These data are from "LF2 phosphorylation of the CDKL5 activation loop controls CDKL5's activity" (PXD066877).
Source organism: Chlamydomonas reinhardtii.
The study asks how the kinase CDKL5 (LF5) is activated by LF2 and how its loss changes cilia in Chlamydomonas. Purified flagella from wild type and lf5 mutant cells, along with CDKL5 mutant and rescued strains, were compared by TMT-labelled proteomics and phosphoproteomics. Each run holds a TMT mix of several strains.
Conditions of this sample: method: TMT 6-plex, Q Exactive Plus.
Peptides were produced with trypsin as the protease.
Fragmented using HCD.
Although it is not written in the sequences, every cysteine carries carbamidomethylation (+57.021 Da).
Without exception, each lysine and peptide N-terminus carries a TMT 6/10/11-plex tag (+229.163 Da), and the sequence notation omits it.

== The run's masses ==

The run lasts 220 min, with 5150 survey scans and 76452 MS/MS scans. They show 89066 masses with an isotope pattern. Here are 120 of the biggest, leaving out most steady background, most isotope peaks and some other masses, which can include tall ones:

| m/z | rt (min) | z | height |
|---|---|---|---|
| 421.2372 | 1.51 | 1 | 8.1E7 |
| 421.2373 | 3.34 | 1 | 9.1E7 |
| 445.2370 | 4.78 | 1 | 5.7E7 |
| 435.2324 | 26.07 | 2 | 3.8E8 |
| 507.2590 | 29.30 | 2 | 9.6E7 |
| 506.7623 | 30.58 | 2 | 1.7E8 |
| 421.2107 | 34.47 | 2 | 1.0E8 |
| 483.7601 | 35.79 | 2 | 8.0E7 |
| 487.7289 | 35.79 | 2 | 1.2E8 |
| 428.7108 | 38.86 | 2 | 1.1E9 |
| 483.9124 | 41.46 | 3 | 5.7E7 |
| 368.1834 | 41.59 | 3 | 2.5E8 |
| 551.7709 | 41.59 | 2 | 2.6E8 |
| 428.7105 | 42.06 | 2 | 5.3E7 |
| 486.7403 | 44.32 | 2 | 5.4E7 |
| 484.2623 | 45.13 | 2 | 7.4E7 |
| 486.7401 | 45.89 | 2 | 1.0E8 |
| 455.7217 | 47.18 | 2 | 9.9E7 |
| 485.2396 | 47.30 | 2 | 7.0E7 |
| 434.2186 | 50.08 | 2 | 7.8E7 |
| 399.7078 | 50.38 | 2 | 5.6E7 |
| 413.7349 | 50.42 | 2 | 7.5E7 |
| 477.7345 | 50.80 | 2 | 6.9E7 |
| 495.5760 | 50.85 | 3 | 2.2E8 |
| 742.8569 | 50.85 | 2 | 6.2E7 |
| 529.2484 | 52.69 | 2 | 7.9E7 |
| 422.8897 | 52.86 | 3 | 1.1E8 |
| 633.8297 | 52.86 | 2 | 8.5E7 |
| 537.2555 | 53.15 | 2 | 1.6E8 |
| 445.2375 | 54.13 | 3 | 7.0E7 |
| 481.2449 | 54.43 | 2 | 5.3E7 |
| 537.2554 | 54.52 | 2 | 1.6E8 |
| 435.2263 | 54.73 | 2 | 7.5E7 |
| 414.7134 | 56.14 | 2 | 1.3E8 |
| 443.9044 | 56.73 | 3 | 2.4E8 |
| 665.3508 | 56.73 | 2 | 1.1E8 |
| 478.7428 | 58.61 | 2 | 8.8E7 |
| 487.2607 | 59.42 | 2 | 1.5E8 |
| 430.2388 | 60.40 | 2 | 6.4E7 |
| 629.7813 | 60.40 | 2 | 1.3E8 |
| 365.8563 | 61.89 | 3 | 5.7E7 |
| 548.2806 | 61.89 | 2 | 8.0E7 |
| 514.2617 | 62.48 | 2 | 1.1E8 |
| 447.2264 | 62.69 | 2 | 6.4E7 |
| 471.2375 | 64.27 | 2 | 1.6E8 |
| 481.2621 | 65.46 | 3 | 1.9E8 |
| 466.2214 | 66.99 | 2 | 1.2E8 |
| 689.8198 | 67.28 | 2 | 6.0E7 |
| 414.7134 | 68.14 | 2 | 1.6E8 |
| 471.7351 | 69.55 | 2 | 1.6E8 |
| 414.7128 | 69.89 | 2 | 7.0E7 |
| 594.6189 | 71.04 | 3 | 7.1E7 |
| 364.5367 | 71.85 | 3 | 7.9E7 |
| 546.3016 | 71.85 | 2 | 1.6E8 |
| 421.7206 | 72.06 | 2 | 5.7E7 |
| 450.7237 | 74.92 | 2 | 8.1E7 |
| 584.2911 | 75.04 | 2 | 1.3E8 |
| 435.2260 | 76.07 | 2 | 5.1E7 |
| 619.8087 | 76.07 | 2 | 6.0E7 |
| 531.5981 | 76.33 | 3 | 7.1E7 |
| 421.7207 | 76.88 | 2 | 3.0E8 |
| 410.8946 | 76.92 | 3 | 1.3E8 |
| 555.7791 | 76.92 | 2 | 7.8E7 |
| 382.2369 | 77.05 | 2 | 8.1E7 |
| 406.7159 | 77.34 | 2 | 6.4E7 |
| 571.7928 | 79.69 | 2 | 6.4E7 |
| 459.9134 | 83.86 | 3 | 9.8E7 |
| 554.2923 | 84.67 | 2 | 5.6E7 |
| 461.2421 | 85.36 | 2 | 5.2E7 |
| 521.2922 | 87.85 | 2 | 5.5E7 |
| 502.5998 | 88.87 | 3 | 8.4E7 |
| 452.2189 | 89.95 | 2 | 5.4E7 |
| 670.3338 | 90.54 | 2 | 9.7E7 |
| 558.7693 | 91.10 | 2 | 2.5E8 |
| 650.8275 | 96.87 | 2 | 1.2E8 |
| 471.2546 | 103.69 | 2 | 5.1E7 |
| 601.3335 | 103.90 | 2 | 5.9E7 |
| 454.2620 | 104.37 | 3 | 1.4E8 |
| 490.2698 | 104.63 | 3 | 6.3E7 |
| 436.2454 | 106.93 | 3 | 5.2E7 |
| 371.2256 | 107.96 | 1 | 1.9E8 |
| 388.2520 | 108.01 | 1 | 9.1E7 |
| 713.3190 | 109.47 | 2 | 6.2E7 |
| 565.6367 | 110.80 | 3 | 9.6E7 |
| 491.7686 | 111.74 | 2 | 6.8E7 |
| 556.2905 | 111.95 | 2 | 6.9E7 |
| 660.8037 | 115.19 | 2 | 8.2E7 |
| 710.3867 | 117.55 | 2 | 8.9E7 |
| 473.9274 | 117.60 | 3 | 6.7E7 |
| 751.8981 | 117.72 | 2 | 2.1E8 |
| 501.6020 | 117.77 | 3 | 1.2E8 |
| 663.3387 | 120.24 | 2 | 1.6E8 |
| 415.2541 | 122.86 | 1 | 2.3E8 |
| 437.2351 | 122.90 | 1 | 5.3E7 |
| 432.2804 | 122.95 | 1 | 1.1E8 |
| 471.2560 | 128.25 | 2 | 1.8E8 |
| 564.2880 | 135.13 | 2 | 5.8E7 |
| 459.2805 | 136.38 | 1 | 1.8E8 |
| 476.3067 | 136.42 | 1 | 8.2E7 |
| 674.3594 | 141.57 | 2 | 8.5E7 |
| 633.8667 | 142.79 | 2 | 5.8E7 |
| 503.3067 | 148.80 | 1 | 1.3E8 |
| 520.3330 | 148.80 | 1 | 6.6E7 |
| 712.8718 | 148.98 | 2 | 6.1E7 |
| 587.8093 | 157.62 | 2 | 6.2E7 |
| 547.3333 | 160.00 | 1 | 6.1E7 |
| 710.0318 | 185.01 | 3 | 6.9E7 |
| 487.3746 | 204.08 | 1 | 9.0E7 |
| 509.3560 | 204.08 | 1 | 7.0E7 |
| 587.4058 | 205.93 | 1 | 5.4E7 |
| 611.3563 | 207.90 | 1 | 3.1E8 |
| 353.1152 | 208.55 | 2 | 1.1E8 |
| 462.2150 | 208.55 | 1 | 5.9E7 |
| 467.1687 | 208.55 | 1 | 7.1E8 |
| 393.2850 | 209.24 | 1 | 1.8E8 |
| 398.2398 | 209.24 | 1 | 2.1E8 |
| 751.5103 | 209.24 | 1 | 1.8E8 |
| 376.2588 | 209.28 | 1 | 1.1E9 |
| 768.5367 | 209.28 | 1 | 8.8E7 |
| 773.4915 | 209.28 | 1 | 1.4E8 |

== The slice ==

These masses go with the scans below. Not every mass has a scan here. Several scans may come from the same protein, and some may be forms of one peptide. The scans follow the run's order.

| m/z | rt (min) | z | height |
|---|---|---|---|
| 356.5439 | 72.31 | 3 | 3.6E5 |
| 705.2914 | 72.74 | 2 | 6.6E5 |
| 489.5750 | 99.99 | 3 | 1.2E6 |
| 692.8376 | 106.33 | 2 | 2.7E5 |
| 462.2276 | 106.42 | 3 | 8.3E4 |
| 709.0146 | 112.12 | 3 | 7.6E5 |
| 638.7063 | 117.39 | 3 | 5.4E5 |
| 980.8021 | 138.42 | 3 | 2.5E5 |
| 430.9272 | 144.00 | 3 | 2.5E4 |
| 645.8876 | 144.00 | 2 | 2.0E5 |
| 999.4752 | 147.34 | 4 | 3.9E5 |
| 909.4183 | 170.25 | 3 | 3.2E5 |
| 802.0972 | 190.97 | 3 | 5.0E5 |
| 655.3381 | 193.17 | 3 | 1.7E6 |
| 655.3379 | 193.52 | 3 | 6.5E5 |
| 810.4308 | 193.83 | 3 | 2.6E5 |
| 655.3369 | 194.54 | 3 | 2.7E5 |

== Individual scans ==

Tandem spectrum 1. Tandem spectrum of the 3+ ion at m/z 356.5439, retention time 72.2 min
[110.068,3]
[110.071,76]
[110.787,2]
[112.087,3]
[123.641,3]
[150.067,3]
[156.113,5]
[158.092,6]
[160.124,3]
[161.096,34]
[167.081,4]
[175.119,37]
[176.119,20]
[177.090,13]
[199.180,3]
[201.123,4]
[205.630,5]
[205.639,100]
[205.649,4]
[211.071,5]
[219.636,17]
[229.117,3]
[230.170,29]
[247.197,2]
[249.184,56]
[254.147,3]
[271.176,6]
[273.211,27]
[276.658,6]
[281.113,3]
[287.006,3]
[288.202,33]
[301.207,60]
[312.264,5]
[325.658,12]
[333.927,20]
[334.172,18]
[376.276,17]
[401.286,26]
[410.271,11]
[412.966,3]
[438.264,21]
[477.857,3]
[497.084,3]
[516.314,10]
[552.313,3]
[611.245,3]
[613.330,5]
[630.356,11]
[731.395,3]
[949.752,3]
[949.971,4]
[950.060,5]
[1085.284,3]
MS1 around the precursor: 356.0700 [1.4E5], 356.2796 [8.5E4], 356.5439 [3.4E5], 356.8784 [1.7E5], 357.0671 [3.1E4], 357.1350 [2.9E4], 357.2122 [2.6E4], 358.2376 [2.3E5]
Ions assigned: 110.071: immonium H, 112.087: immonium R-NH3, 158.092: y1-NH3, 175.119: y1, 201.123: int DL-CO, 219.636: b2++, 229.117: int DL, 230.170: tag ion, 271.176: y2-NH3, 273.211: a1, 276.658: b3++, 288.202: y2, 301.207: b1, 325.658: b4-NH3++, 334.172: b4++, 401.286: y3, 410.271: a2, 438.264: b2, 516.314: y4, 552.313: b3, 613.330: y5-NH3, 630.356: y5
Possible identities:
#1 AHNDLIR [99%]

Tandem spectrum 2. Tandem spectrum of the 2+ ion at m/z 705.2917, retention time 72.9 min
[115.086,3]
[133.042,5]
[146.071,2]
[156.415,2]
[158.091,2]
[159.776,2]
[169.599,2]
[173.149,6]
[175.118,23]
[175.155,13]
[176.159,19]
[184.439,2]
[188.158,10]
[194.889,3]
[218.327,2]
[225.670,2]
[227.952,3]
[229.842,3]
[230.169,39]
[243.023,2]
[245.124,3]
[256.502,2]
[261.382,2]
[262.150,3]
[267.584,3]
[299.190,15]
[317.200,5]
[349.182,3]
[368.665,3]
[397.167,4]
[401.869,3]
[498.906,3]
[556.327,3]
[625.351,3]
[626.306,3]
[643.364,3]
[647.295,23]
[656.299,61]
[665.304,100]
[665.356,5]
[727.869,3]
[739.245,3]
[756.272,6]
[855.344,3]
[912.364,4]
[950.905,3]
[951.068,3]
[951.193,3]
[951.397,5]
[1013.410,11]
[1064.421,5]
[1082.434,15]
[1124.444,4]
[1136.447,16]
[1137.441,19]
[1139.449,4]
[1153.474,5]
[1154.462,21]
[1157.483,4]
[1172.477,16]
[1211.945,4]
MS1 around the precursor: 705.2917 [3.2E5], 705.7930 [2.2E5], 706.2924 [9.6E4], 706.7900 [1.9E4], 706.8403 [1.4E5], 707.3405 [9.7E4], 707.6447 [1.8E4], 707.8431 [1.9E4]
Ions assigned: 133.042: immonium C(cam), 158.091: y1-NH3, 175.118: y1, 230.169: tag ion, 245.124: y2-NH3, 262.150: y2, 349.182: y3, 397.167: b1, 556.327: b4-H3PO4, 643.364: b5-H3PO4, 656.299: parent-H3PO4++, 739.245: y6-NH3, 756.272: y6, 855.344: y7, 912.364: y8, 1013.410: y9
Possible identities:
#1 S(ph)TGVSCCSSR [99%]

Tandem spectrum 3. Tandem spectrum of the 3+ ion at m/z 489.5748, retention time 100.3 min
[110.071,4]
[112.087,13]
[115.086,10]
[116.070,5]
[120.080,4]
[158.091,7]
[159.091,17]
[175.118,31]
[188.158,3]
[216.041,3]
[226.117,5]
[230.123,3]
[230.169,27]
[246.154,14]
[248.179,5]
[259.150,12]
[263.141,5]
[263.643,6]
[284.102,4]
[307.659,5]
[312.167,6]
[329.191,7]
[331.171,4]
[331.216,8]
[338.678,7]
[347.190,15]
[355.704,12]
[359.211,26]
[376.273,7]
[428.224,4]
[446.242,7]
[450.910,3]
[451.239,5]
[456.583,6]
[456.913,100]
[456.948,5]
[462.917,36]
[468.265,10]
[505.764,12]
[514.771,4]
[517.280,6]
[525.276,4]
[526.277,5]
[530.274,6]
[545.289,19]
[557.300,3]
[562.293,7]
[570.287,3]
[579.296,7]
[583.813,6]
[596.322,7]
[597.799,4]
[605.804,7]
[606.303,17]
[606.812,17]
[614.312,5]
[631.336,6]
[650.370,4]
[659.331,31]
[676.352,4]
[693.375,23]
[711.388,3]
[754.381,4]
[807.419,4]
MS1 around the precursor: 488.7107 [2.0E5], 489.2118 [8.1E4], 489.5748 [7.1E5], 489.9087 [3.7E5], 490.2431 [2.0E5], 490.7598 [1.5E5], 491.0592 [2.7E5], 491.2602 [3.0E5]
Ions assigned: 112.087: immonium R-NH3, 158.091: y1-NH3, 159.091: immonium W, 175.118: y1, 226.117: int PQ, 230.169: tag ion, 246.154: y2, 329.191: y3-H3PO4, 331.216: a1, 355.704: y6-H3PO4++, 359.211: b1, 456.913: parent-H3PO4+++, 505.764: y8-H3PO4++, 545.289: b2, 562.293: b7-H3PO4++, 631.336: a3, 659.331: b3
Possible identities:
#1 EWNPQRT(ph)AR [99%]

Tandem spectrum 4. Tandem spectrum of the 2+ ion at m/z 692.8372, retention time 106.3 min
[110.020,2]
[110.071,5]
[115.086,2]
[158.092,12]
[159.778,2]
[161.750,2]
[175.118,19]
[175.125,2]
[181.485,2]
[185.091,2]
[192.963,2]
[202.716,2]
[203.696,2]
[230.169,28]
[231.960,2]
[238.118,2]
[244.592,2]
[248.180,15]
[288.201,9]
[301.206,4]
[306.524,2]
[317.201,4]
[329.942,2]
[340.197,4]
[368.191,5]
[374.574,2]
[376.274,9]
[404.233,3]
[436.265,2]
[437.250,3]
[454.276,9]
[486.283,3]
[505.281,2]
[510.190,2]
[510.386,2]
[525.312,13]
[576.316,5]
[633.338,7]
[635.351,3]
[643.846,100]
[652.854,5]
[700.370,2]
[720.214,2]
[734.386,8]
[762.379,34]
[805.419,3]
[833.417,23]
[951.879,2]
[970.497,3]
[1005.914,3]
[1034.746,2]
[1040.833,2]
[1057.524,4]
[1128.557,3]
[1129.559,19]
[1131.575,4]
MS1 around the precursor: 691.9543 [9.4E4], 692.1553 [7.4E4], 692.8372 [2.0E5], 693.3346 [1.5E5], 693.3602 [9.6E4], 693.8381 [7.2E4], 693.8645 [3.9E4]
Ions assigned: 158.092: y1-NH3, 175.118: y1, 230.169: tag ion, 288.201: y2, 317.201: b1, 404.233: b2, 454.276: y4-H3PO4, 505.281: b3, 525.312: y5-H3PO4, 576.316: b4, 633.338: b5, 643.846: parent-H3PO4++, 734.386: a6, 762.379: b6, 805.419: a7, 833.417: b7, 970.497: y10-H3PO4
Possible identities:
#1 SSTAGEAPS(ph)LR [99%]

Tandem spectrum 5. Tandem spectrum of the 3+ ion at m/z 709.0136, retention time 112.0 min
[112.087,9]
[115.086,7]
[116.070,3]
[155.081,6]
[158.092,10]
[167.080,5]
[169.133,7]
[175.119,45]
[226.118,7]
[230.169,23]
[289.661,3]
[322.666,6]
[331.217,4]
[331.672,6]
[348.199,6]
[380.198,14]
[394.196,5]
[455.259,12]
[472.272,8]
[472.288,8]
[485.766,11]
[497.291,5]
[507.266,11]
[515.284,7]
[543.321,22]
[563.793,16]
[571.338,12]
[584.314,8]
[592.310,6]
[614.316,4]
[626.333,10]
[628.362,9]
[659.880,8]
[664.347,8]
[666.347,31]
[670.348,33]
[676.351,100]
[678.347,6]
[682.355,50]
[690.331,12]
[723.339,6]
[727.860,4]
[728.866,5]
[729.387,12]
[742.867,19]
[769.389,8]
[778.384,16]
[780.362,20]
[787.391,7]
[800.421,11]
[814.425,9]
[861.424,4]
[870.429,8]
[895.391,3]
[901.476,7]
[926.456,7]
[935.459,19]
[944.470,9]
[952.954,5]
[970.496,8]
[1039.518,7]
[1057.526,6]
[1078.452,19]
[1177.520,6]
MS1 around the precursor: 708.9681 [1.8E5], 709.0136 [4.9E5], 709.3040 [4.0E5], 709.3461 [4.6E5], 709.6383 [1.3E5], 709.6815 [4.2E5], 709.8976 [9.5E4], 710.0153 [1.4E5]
Ions assigned: 112.087: immonium R-NH3, 158.092: y1-NH3, 175.119: y1, 230.169: tag ion, 455.259: y4-NH3, 472.272: b4, 472.288: y4, 485.766: b9++, 543.321: y5, 563.793: b11-H3PO4++, 571.338: b5, 614.316: b12-H3PO4++, 628.362: b6, 676.351: parent-H3PO4+++, 678.347: b14-H3PO4++, 728.866: y15-H3PO4++, 729.387: y7, 742.867: b15-H3PO4++, 778.384: b16-H3PO4++, 800.421: y8, 814.425: b8, 870.429: b18-H3PO4++, 901.476: y9, 970.496: y10-H3PO4, 1057.526: y11-H3PO4
Possible identities:
#1 GGAGVGGERSS(ph)TAGEAPSLR [80%]
#2 GGAGVGGERS(ph)STAGEAPSLR [20%]

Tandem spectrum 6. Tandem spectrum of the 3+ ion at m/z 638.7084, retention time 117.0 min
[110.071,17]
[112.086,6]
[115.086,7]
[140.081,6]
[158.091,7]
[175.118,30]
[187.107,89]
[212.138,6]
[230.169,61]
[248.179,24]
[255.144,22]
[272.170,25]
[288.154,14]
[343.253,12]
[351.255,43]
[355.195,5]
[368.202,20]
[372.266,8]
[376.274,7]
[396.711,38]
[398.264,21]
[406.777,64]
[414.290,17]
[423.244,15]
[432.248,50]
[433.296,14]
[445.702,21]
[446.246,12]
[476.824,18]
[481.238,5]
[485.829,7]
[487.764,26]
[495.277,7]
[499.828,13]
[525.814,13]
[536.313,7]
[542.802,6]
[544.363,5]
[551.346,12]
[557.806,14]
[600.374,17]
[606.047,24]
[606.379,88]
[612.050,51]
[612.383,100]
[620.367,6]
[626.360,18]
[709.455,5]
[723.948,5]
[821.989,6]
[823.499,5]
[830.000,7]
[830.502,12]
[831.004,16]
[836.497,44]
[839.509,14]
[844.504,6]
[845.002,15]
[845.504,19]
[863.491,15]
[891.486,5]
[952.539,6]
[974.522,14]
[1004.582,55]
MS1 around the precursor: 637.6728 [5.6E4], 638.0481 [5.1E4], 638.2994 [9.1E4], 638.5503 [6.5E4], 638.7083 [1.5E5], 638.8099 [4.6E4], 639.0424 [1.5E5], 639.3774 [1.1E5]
Ions assigned: 112.086: immonium R-NH3, 158.091: y1-NH3, 175.118: y1, 230.169: tag ion, 255.144: y2-NH3, 272.170: y2, 355.195: int PGTV, 372.266: b2++, 406.777: b3-H3PO4++, 606.047: parent-H3PO4+++, 626.360: y6, 836.497: y8, 1004.582: y10
Possible identities:
#1 KRS(ph)PAPLPGTVPR [99%]

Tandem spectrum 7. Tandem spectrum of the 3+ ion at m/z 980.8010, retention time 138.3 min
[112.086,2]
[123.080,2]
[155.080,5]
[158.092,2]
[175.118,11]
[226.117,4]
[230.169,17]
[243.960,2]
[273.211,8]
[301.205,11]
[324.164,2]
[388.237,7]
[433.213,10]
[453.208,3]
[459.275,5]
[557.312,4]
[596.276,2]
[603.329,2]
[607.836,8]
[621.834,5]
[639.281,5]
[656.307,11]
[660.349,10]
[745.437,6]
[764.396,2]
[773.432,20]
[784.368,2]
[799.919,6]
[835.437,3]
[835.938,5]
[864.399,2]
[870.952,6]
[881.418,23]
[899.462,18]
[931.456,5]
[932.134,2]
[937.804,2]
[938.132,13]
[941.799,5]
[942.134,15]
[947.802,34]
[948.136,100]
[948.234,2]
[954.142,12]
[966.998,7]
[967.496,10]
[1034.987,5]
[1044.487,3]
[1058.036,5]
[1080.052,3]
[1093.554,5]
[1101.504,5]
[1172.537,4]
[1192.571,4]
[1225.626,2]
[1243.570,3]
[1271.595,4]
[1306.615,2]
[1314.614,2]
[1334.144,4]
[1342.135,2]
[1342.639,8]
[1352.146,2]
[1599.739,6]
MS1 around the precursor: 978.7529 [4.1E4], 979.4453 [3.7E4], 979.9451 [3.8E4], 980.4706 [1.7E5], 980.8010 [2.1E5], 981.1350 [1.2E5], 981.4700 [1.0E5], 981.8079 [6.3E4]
Ions assigned: 112.086: immonium R-NH3, 155.080: int PG, 158.092: y1-NH3, 175.118: y1, 226.117: int PGA, 230.169: tag ion, 273.211: a1, 301.205: b1, 388.237: b2, 433.213: y5, 459.275: b3, 557.312: b10++, 603.329: b5, 621.834: b11++, 656.307: y8-H3PO4, 660.349: b6, 745.437: a7, 764.396: b14++, 773.432: b7, 784.368: y10-H3PO4, 799.919: b15++, 835.437: b16++, 835.938: b16++ M+1, 870.952: b17++, 881.418: y11-H3PO4, 899.462: b18++, 947.802: parent-H3PO4+++, 948.136: parent-H3PO4+++ M+1, 1034.987: y23-H3PO4++, 1044.487: y12-H3PO4, 1058.036: b21++, 1093.554: b22++, 1101.504: y13-H3PO4, 1172.537: y14-H3PO4, 1225.626: b11-NH3, 1243.570: y15-H3PO4, 1314.614: y16-H3PO4, 1334.144: b29-H3PO4++, 1599.739: y19-H3PO4
Possible identities:
#1 ASASGGIPSREPSTAAAGYPGAPGS(ph)GGGSR via the M+1 peak [95%]
#2 ASASGGIPSREPSTAAAGYPGAPGSGGGS(ph)R via the M+1 peak [5%]

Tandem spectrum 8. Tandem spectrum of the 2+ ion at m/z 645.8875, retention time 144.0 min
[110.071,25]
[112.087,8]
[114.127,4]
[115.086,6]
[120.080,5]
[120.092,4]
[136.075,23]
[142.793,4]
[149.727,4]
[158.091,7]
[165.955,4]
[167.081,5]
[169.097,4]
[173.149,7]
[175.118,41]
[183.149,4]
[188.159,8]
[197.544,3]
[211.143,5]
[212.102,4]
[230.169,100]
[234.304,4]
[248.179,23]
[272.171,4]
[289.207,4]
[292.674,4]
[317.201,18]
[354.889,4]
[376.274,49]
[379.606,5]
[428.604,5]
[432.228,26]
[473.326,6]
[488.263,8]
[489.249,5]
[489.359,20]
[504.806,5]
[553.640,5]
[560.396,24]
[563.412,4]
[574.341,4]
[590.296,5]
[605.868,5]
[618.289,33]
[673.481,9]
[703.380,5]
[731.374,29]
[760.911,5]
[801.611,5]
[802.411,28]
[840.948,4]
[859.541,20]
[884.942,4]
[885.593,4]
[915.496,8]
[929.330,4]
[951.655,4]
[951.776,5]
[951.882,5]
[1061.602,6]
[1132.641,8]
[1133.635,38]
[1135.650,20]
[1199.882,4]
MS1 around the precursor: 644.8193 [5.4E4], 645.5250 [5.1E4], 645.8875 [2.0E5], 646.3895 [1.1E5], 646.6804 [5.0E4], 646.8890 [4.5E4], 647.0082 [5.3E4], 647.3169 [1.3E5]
Ions assigned: 230.169: tag ion, 289.207: a1, 317.201: b1, 376.274: y1, 432.228: b2, 489.249: b3, 489.359: y2, 560.396: y3, 590.296: a4, 618.289: b4, 673.481: y4, 703.380: a5, 731.374: b5, 802.411: b6, 859.541: y6, 915.496: b7
Possible identities:
#1 SDGELALK [99%]

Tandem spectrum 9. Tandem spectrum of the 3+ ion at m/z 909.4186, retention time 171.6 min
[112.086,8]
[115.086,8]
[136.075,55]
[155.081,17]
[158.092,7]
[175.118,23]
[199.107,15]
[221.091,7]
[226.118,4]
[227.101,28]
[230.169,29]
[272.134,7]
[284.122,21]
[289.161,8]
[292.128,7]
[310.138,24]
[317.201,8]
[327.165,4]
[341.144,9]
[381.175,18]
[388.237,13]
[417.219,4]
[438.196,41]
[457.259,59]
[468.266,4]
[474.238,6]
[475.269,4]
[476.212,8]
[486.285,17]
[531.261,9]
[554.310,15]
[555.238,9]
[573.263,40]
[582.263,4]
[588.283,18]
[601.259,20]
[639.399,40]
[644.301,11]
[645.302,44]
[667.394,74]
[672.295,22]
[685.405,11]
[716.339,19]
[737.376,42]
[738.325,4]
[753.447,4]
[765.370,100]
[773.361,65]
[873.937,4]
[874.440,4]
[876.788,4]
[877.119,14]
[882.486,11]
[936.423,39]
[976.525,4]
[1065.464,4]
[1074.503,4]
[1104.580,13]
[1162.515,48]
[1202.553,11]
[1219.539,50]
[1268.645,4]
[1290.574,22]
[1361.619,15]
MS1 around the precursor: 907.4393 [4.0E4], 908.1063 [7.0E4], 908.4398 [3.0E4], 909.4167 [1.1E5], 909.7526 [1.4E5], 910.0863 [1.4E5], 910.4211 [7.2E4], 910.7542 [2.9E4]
Ions assigned: 112.086: immonium R-NH3, 136.075: immonium Y, 155.081: int GP, 158.092: y1-NH3, 175.118: y1, 199.107: int PE-CO, 221.091: int GY, 226.118: int AGP, 227.101: int PE, 230.169: tag ion, 272.134: y3-NH3, 284.122: int PDA, 289.161: y3, 292.128: int AGY, 310.138: int PPD, 317.201: b1, 341.144: int PDAG, 381.175: int PPDA, 388.237: b2, 417.219: y5, 438.196: int PPDAG, 457.259: b3-H3PO4, 474.238: y6, 531.261: y7, 554.310: b4-H3PO4, 555.238: b3, 588.283: y8, 601.259: int PPDAGY, 645.302: y9, 667.394: b5-H3PO4, 716.339: y10, 737.376: a5, 765.370: b5, 773.361: y11, 936.423: y12, 976.525: b8-H3PO4, 1065.464: y13, 1074.503: b8, 1104.580: b10-H3PO4, 1162.515: y14, 1202.553: b10, 1219.539: y15, 1290.574: y16, 1361.619: y17
Possible identities:
#1 SAS(ph)PLPPDAGYAAGPEYGAGGGGGAGGR [99%]

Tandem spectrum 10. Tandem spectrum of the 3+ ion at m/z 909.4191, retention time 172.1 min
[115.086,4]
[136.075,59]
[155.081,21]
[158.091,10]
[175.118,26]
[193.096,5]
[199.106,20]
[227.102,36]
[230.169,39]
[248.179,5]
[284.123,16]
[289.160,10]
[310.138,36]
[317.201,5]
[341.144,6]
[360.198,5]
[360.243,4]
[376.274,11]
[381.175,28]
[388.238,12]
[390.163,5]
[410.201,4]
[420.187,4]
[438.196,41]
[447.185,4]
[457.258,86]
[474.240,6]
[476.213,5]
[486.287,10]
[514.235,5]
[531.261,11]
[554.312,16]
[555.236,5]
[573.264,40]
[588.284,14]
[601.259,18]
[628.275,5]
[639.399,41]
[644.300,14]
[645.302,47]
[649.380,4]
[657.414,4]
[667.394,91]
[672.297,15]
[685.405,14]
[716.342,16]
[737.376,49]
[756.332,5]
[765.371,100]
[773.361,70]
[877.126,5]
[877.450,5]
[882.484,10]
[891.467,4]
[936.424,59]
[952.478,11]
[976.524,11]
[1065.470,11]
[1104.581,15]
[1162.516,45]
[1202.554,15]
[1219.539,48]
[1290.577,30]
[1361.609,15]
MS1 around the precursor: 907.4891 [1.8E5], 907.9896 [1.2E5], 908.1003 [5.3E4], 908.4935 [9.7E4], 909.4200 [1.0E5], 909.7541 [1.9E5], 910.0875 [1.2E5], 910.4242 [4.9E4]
The same precursor as scan 9. The peaks in common include that scan's y10, y11, y12, y13, y14, y15, y16 and y17.
Ions assigned: 136.075: immonium Y, 155.081: int GP, 158.091: y1-NH3, 175.118: y1, 199.106: int PE-CO, 227.102: int PE, 230.169: tag ion, 284.123: int PDA, 289.160: y3, 310.138: int PPD, 317.201: b1, 341.144: int PDAG, 360.198: y4, 360.243: a2, 381.175: int PPDA, 388.238: b2, 390.163: int PEY, 438.196: int PPDAG, 447.185: int GPEY, 457.258: b3-H3PO4, 474.240: y6, 514.235: y7-NH3, 531.261: y7, 554.312: b4-H3PO4, 555.236: b3, 588.284: y8, 601.259: int PPDAGY, 628.275: y9-NH3, 645.302: y9, 667.394: b5-H3PO4, 716.342: y10, 737.376: a5, 756.332: y11-NH3, 765.371: b5, 773.361: y11, 936.424: y12, 976.524: b8-H3PO4, 1065.470: y13, 1104.581: b10-H3PO4, 1162.516: y14, 1202.554: b10, 1219.539: y15, 1290.577: y16, 1361.609: y17
Possible identities:
#1 SAS(ph)PLPPDAGYAAGPEYGAGGGGGAGGR [99%]

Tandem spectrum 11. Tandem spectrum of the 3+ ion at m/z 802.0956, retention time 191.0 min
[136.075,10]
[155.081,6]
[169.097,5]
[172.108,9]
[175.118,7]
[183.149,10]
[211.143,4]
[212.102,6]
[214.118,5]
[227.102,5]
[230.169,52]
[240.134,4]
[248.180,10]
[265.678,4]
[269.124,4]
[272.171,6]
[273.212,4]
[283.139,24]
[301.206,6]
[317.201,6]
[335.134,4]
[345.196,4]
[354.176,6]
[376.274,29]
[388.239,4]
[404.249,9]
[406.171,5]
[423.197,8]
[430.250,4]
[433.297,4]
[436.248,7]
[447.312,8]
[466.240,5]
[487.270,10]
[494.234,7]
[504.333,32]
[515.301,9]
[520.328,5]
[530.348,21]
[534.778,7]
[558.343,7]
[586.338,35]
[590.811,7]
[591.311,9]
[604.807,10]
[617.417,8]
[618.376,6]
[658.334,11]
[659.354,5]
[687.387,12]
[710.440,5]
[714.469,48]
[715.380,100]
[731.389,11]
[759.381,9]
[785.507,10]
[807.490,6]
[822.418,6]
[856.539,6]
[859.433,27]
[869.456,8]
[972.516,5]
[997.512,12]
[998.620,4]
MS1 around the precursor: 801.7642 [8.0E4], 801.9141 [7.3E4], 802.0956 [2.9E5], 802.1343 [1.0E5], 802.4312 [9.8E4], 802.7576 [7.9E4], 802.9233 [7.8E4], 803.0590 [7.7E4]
Ions assigned: 230.169: tag ion, 317.201: a1, 345.196: b1, 376.274: y1, 388.239: a2, 504.333: y2, 515.301: b3, 558.343: a4, 586.338: b4, 618.376: y3, 687.387: b5, 822.418: y13-NH3++, 859.433: b7, 972.516: b8
Possible identities:
#1 DAVATGDIEGASVEELNQK [99%]

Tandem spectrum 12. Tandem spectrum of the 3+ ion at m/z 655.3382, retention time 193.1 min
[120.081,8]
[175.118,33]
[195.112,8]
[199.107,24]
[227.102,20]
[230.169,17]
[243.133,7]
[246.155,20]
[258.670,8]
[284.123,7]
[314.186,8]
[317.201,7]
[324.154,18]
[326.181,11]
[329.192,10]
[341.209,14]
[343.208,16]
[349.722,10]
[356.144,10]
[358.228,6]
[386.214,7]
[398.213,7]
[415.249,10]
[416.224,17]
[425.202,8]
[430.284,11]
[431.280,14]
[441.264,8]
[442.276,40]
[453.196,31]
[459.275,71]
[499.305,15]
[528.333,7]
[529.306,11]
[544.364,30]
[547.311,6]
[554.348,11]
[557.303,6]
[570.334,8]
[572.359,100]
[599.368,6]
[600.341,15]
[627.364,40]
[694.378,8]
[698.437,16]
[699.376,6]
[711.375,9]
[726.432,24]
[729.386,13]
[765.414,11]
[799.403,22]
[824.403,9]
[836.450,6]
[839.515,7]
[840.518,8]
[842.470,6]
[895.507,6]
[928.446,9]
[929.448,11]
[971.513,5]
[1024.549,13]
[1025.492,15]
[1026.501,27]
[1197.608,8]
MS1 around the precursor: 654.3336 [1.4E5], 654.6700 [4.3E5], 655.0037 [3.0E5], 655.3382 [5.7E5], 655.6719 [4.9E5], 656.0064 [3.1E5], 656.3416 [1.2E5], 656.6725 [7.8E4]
Ions assigned: 175.118: y1, 230.169: tag ion, 246.155: y2, 324.154: int PPE, 329.192: y3-H3PO4, 356.144: int PEE, 358.228: b2, 416.224: y4-H3PO4, 431.280: a3, 441.264: b3-H2O, 453.196: int PPEE, 459.275: b3, 529.306: y5-H3PO4, 544.364: a4, 554.348: b4-H2O, 572.359: b4, 600.341: y6-H3PO4, 729.386: y7-H3PO4, 842.470: y8-H3PO4, 895.507: b7, 971.513: y9-H3PO4, 1024.549: b8, 1197.608: y11-H3PO4
Possible identities:
#1 AGTIPPEELEALST(ph)AR [90%]
#2 AGTIPPEELEALS(ph)TAR [10%]

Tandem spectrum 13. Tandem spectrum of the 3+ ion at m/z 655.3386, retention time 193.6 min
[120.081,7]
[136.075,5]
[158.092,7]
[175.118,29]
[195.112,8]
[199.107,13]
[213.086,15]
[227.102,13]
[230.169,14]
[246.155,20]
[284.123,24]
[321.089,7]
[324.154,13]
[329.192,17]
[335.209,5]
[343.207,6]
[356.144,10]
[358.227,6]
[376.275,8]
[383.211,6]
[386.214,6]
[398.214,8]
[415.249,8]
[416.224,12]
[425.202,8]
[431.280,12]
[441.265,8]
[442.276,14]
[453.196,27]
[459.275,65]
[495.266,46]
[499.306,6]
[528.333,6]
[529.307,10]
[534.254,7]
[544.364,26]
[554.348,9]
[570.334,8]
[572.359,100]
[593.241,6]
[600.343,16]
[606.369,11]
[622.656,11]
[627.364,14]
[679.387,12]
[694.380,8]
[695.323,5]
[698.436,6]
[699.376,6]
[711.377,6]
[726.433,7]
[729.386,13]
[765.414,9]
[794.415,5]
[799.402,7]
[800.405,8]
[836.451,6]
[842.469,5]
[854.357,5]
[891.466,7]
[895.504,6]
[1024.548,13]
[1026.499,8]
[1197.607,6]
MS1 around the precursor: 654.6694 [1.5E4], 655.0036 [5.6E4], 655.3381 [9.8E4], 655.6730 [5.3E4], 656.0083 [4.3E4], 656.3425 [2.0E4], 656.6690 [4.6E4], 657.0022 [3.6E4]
The same precursor as scan 12. Shared peaks include that scan's b2, b3, b4, b7, b8, y1 and y2.
Ions assigned: 158.092: y1-NH3, 175.118: y1, 195.112: int PP, 199.107: int PE-CO, 227.102: int PE, 230.169: tag ion, 246.155: y2, 324.154: int PPE, 329.192: y3-H3PO4, 356.144: int PEE, 358.227: b2, 416.224: y4-H3PO4, 431.280: a3, 441.265: b3-H2O, 453.196: int PPEE, 459.275: b3, 529.307: y5-H3PO4, 544.364: a4, 554.348: b4-H2O, 572.359: b4, 600.343: y6-H3PO4, 695.323: int PPEELE, 729.386: y7-H3PO4, 842.469: y8-H3PO4, 895.504: b7, 1024.548: b8, 1197.607: y11-H3PO4
Possible identities:
#1 AGTIPPEELEALST(ph)AR [90%]
#2 AGTIPPEELEALS(ph)TAR [5%]

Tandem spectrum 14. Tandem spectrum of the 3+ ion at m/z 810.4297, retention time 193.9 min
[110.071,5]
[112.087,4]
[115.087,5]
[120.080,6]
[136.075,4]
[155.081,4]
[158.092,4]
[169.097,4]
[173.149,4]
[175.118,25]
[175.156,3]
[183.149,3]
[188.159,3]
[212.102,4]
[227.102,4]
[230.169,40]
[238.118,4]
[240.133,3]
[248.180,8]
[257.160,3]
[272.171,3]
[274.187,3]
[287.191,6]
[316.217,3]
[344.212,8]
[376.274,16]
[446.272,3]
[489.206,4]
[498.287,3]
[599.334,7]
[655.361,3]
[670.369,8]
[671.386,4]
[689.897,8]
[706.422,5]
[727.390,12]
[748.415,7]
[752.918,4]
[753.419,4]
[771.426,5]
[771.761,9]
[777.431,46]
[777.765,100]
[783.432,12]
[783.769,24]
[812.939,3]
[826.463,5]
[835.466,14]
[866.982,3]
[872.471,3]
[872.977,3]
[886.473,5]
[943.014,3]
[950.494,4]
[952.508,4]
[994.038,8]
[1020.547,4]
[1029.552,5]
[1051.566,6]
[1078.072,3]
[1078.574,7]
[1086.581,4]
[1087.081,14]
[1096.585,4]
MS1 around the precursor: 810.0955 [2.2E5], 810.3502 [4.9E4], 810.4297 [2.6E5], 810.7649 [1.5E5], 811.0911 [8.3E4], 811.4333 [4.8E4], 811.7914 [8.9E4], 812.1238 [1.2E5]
Ions assigned: 112.087: immonium R-NH3, 120.080: immonium F, 158.092: y1-NH3, 175.118: y1, 212.102: int GPG, 230.169: tag ion, 257.160: y2-NH3, 274.187: y2, 287.191: b1, 316.217: a2, 344.212: b2, 446.272: y4, 498.287: b4, 599.334: b5, 670.369: b6, 689.897: y10++, 706.422: y6, 727.390: b7, 748.415: b13-H3PO4++, 752.918: y12-H3PO4++, 753.419: y12-H3PO4++ M+1, 777.431: parent-H3PO4+++, 777.765: parent-H3PO4+++ M+1, 812.939: b14-H3PO4++, 826.463: b8, 835.466: y7, 886.473: b15-H3PO4++, 943.014: b16-H3PO4++, 950.494: y8, 952.508: b10-H3PO4, 994.038: y18-H3PO4++
Possible identities:
#1 GGPGTAGVGS(ph)AKDEFLTAVR via the M+1 peak [99%]

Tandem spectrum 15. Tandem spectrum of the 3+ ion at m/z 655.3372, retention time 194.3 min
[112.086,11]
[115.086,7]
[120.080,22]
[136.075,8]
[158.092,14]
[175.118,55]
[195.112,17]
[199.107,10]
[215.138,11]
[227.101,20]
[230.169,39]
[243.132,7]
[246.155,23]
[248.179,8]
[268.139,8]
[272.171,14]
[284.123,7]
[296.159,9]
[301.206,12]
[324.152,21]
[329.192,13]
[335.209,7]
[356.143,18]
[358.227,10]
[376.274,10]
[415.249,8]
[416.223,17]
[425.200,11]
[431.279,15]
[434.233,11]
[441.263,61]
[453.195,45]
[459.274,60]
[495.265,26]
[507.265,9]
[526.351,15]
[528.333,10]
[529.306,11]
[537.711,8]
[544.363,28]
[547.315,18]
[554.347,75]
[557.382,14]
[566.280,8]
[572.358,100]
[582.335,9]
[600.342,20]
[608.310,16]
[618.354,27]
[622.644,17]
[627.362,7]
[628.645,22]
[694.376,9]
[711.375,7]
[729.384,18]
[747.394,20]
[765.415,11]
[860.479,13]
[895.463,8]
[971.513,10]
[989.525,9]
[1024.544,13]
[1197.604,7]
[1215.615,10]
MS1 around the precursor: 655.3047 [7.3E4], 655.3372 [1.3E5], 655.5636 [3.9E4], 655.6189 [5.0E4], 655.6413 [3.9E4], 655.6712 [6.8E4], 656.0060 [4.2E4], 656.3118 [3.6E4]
The same precursor as scan 12. A modification may sit on another residue here, which would move the fragments between the two sites. Recurring here: scan 12's b2, y1 and y2.
Ions assigned: 112.086: immonium R-NH3, 158.092: y1-NH3, 175.118: y1, 195.112: int PP, 199.107: int PE-CO, 215.138: int EL-CO, 227.101: int PE, 230.169: tag ion, 243.132: int EL, 246.155: y2, 301.206: b1, 324.152: int PPE, 329.192: y3-H2O, 356.143: int PEE, 358.227: b2, 416.223: y4-H2O, 434.233: y4, 441.263: b3-H3PO4, 453.195: int PPEE, 495.265: y9++, 529.306: y5-H2O, 547.315: y5, 554.347: b4-H3PO4, 566.280: int PPEEL, 600.342: y6-H2O, 608.310: y11++, 618.354: y6, 729.384: y7-H2O, 747.394: y7, 860.479: y8, 971.513: y9-H2O, 989.525: y9, 1197.604: y11-H2O, 1215.615: y11
Possible identities:
#1 AGT(ph)IPPEELEALSTAR [85%]
#2 AGTIPPEELEALST(ph)AR [10%]

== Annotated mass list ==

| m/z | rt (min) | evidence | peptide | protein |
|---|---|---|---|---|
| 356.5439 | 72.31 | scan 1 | AHNDLIR | DRC4 |
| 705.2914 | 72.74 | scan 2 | S(ph)TGVSCCSSR | CobW C-terminal domain-containing protein (A0A2K3E861) |
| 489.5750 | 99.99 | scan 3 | EWNPQRT(ph)AR | Uncharacterized protein (A0A2K3CZ11) |
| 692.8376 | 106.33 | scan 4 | SSTAGEAPS(ph)LR | CobW C-terminal domain-containing protein (A0A2K3E861) |
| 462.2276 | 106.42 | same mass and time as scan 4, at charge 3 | SSTAGEAPS(ph)LR | CobW C-terminal domain-containing protein (A0A2K3E861) |
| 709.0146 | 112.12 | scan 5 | GGAGVGGERSS(ph)TAGEAPSLR (site uncertain) | CobW C-terminal domain-containing protein (A0A2K3E861) |
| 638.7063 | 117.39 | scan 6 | KRS(ph)PAPLPGTVPR | Uncharacterized protein (A0A2K3CZ11) |
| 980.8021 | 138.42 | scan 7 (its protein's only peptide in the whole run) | ASASGGIPSREPSTAAAGYPGAPGS(ph)GGGSR via the M+1 peak (site uncertain) | EF-hand domain-containing protein (A0A2K3D5B9) (rests on one peptide) |
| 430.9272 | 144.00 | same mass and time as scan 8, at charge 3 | SDGELALK | DRC4 |
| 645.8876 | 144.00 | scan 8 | SDGELALK | DRC4 |
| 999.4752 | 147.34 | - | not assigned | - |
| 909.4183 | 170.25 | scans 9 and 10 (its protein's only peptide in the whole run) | SAS(ph)PLPPDAGYAAGPEYGAGGGGGAGGR | EF-hand domain-containing protein (A0A2K3D5B9) (rests on one peptide) |
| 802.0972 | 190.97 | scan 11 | DAVATGDIEGASVEELNQK | DRC4 |
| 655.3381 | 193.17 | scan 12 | AGTIPPEELEALST(ph)AR (site uncertain) | Uncharacterized protein (A0A2K3CZ11) |
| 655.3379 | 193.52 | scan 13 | AGTIPPEELEALST(ph)AR (site uncertain) | Uncharacterized protein (A0A2K3CZ11) |
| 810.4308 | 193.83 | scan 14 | GGPGTAGVGS(ph)AKDEFLTAVR via the M+1 peak | Uncharacterized protein (A0A2K3CZ11) |
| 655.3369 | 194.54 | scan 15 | AGT(ph)IPPEELEALSTAR (site uncertain) | Uncharacterized protein (A0A2K3CZ11) |

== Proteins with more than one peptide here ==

- Scans 1, 8 and 11: 3 peptides of Dynein regulatory complex subunit 4 (DRC4, Q7XJ96). These scans cover residues 15-33, 117-124 and 429-435 of its 471 residues.
- Scans 2, 4 and 5: 3 peptides of CobW C-terminal domain-containing protein (CHLRE_01g052000v5, A0A2K3E861). These scans cover residues 271-290 and 293-302 of its 495 residues.
- Scans 3, 6, 12, 13, 14 and 15: 4 peptides of Uncharacterized protein (CHLRE_13g562250v5, A0A2K3CZ11). These scans cover residues 1190-1198, 1207-1235 and 1293-1312 of its 1471 residues.
- Scans 7, 9 and 10: 2 peptides of EF-hand domain-containing protein (CHLRE_12g538850v5, A0A2K3D5B9). These scans cover residues 1119-1176 of its 1216 residues.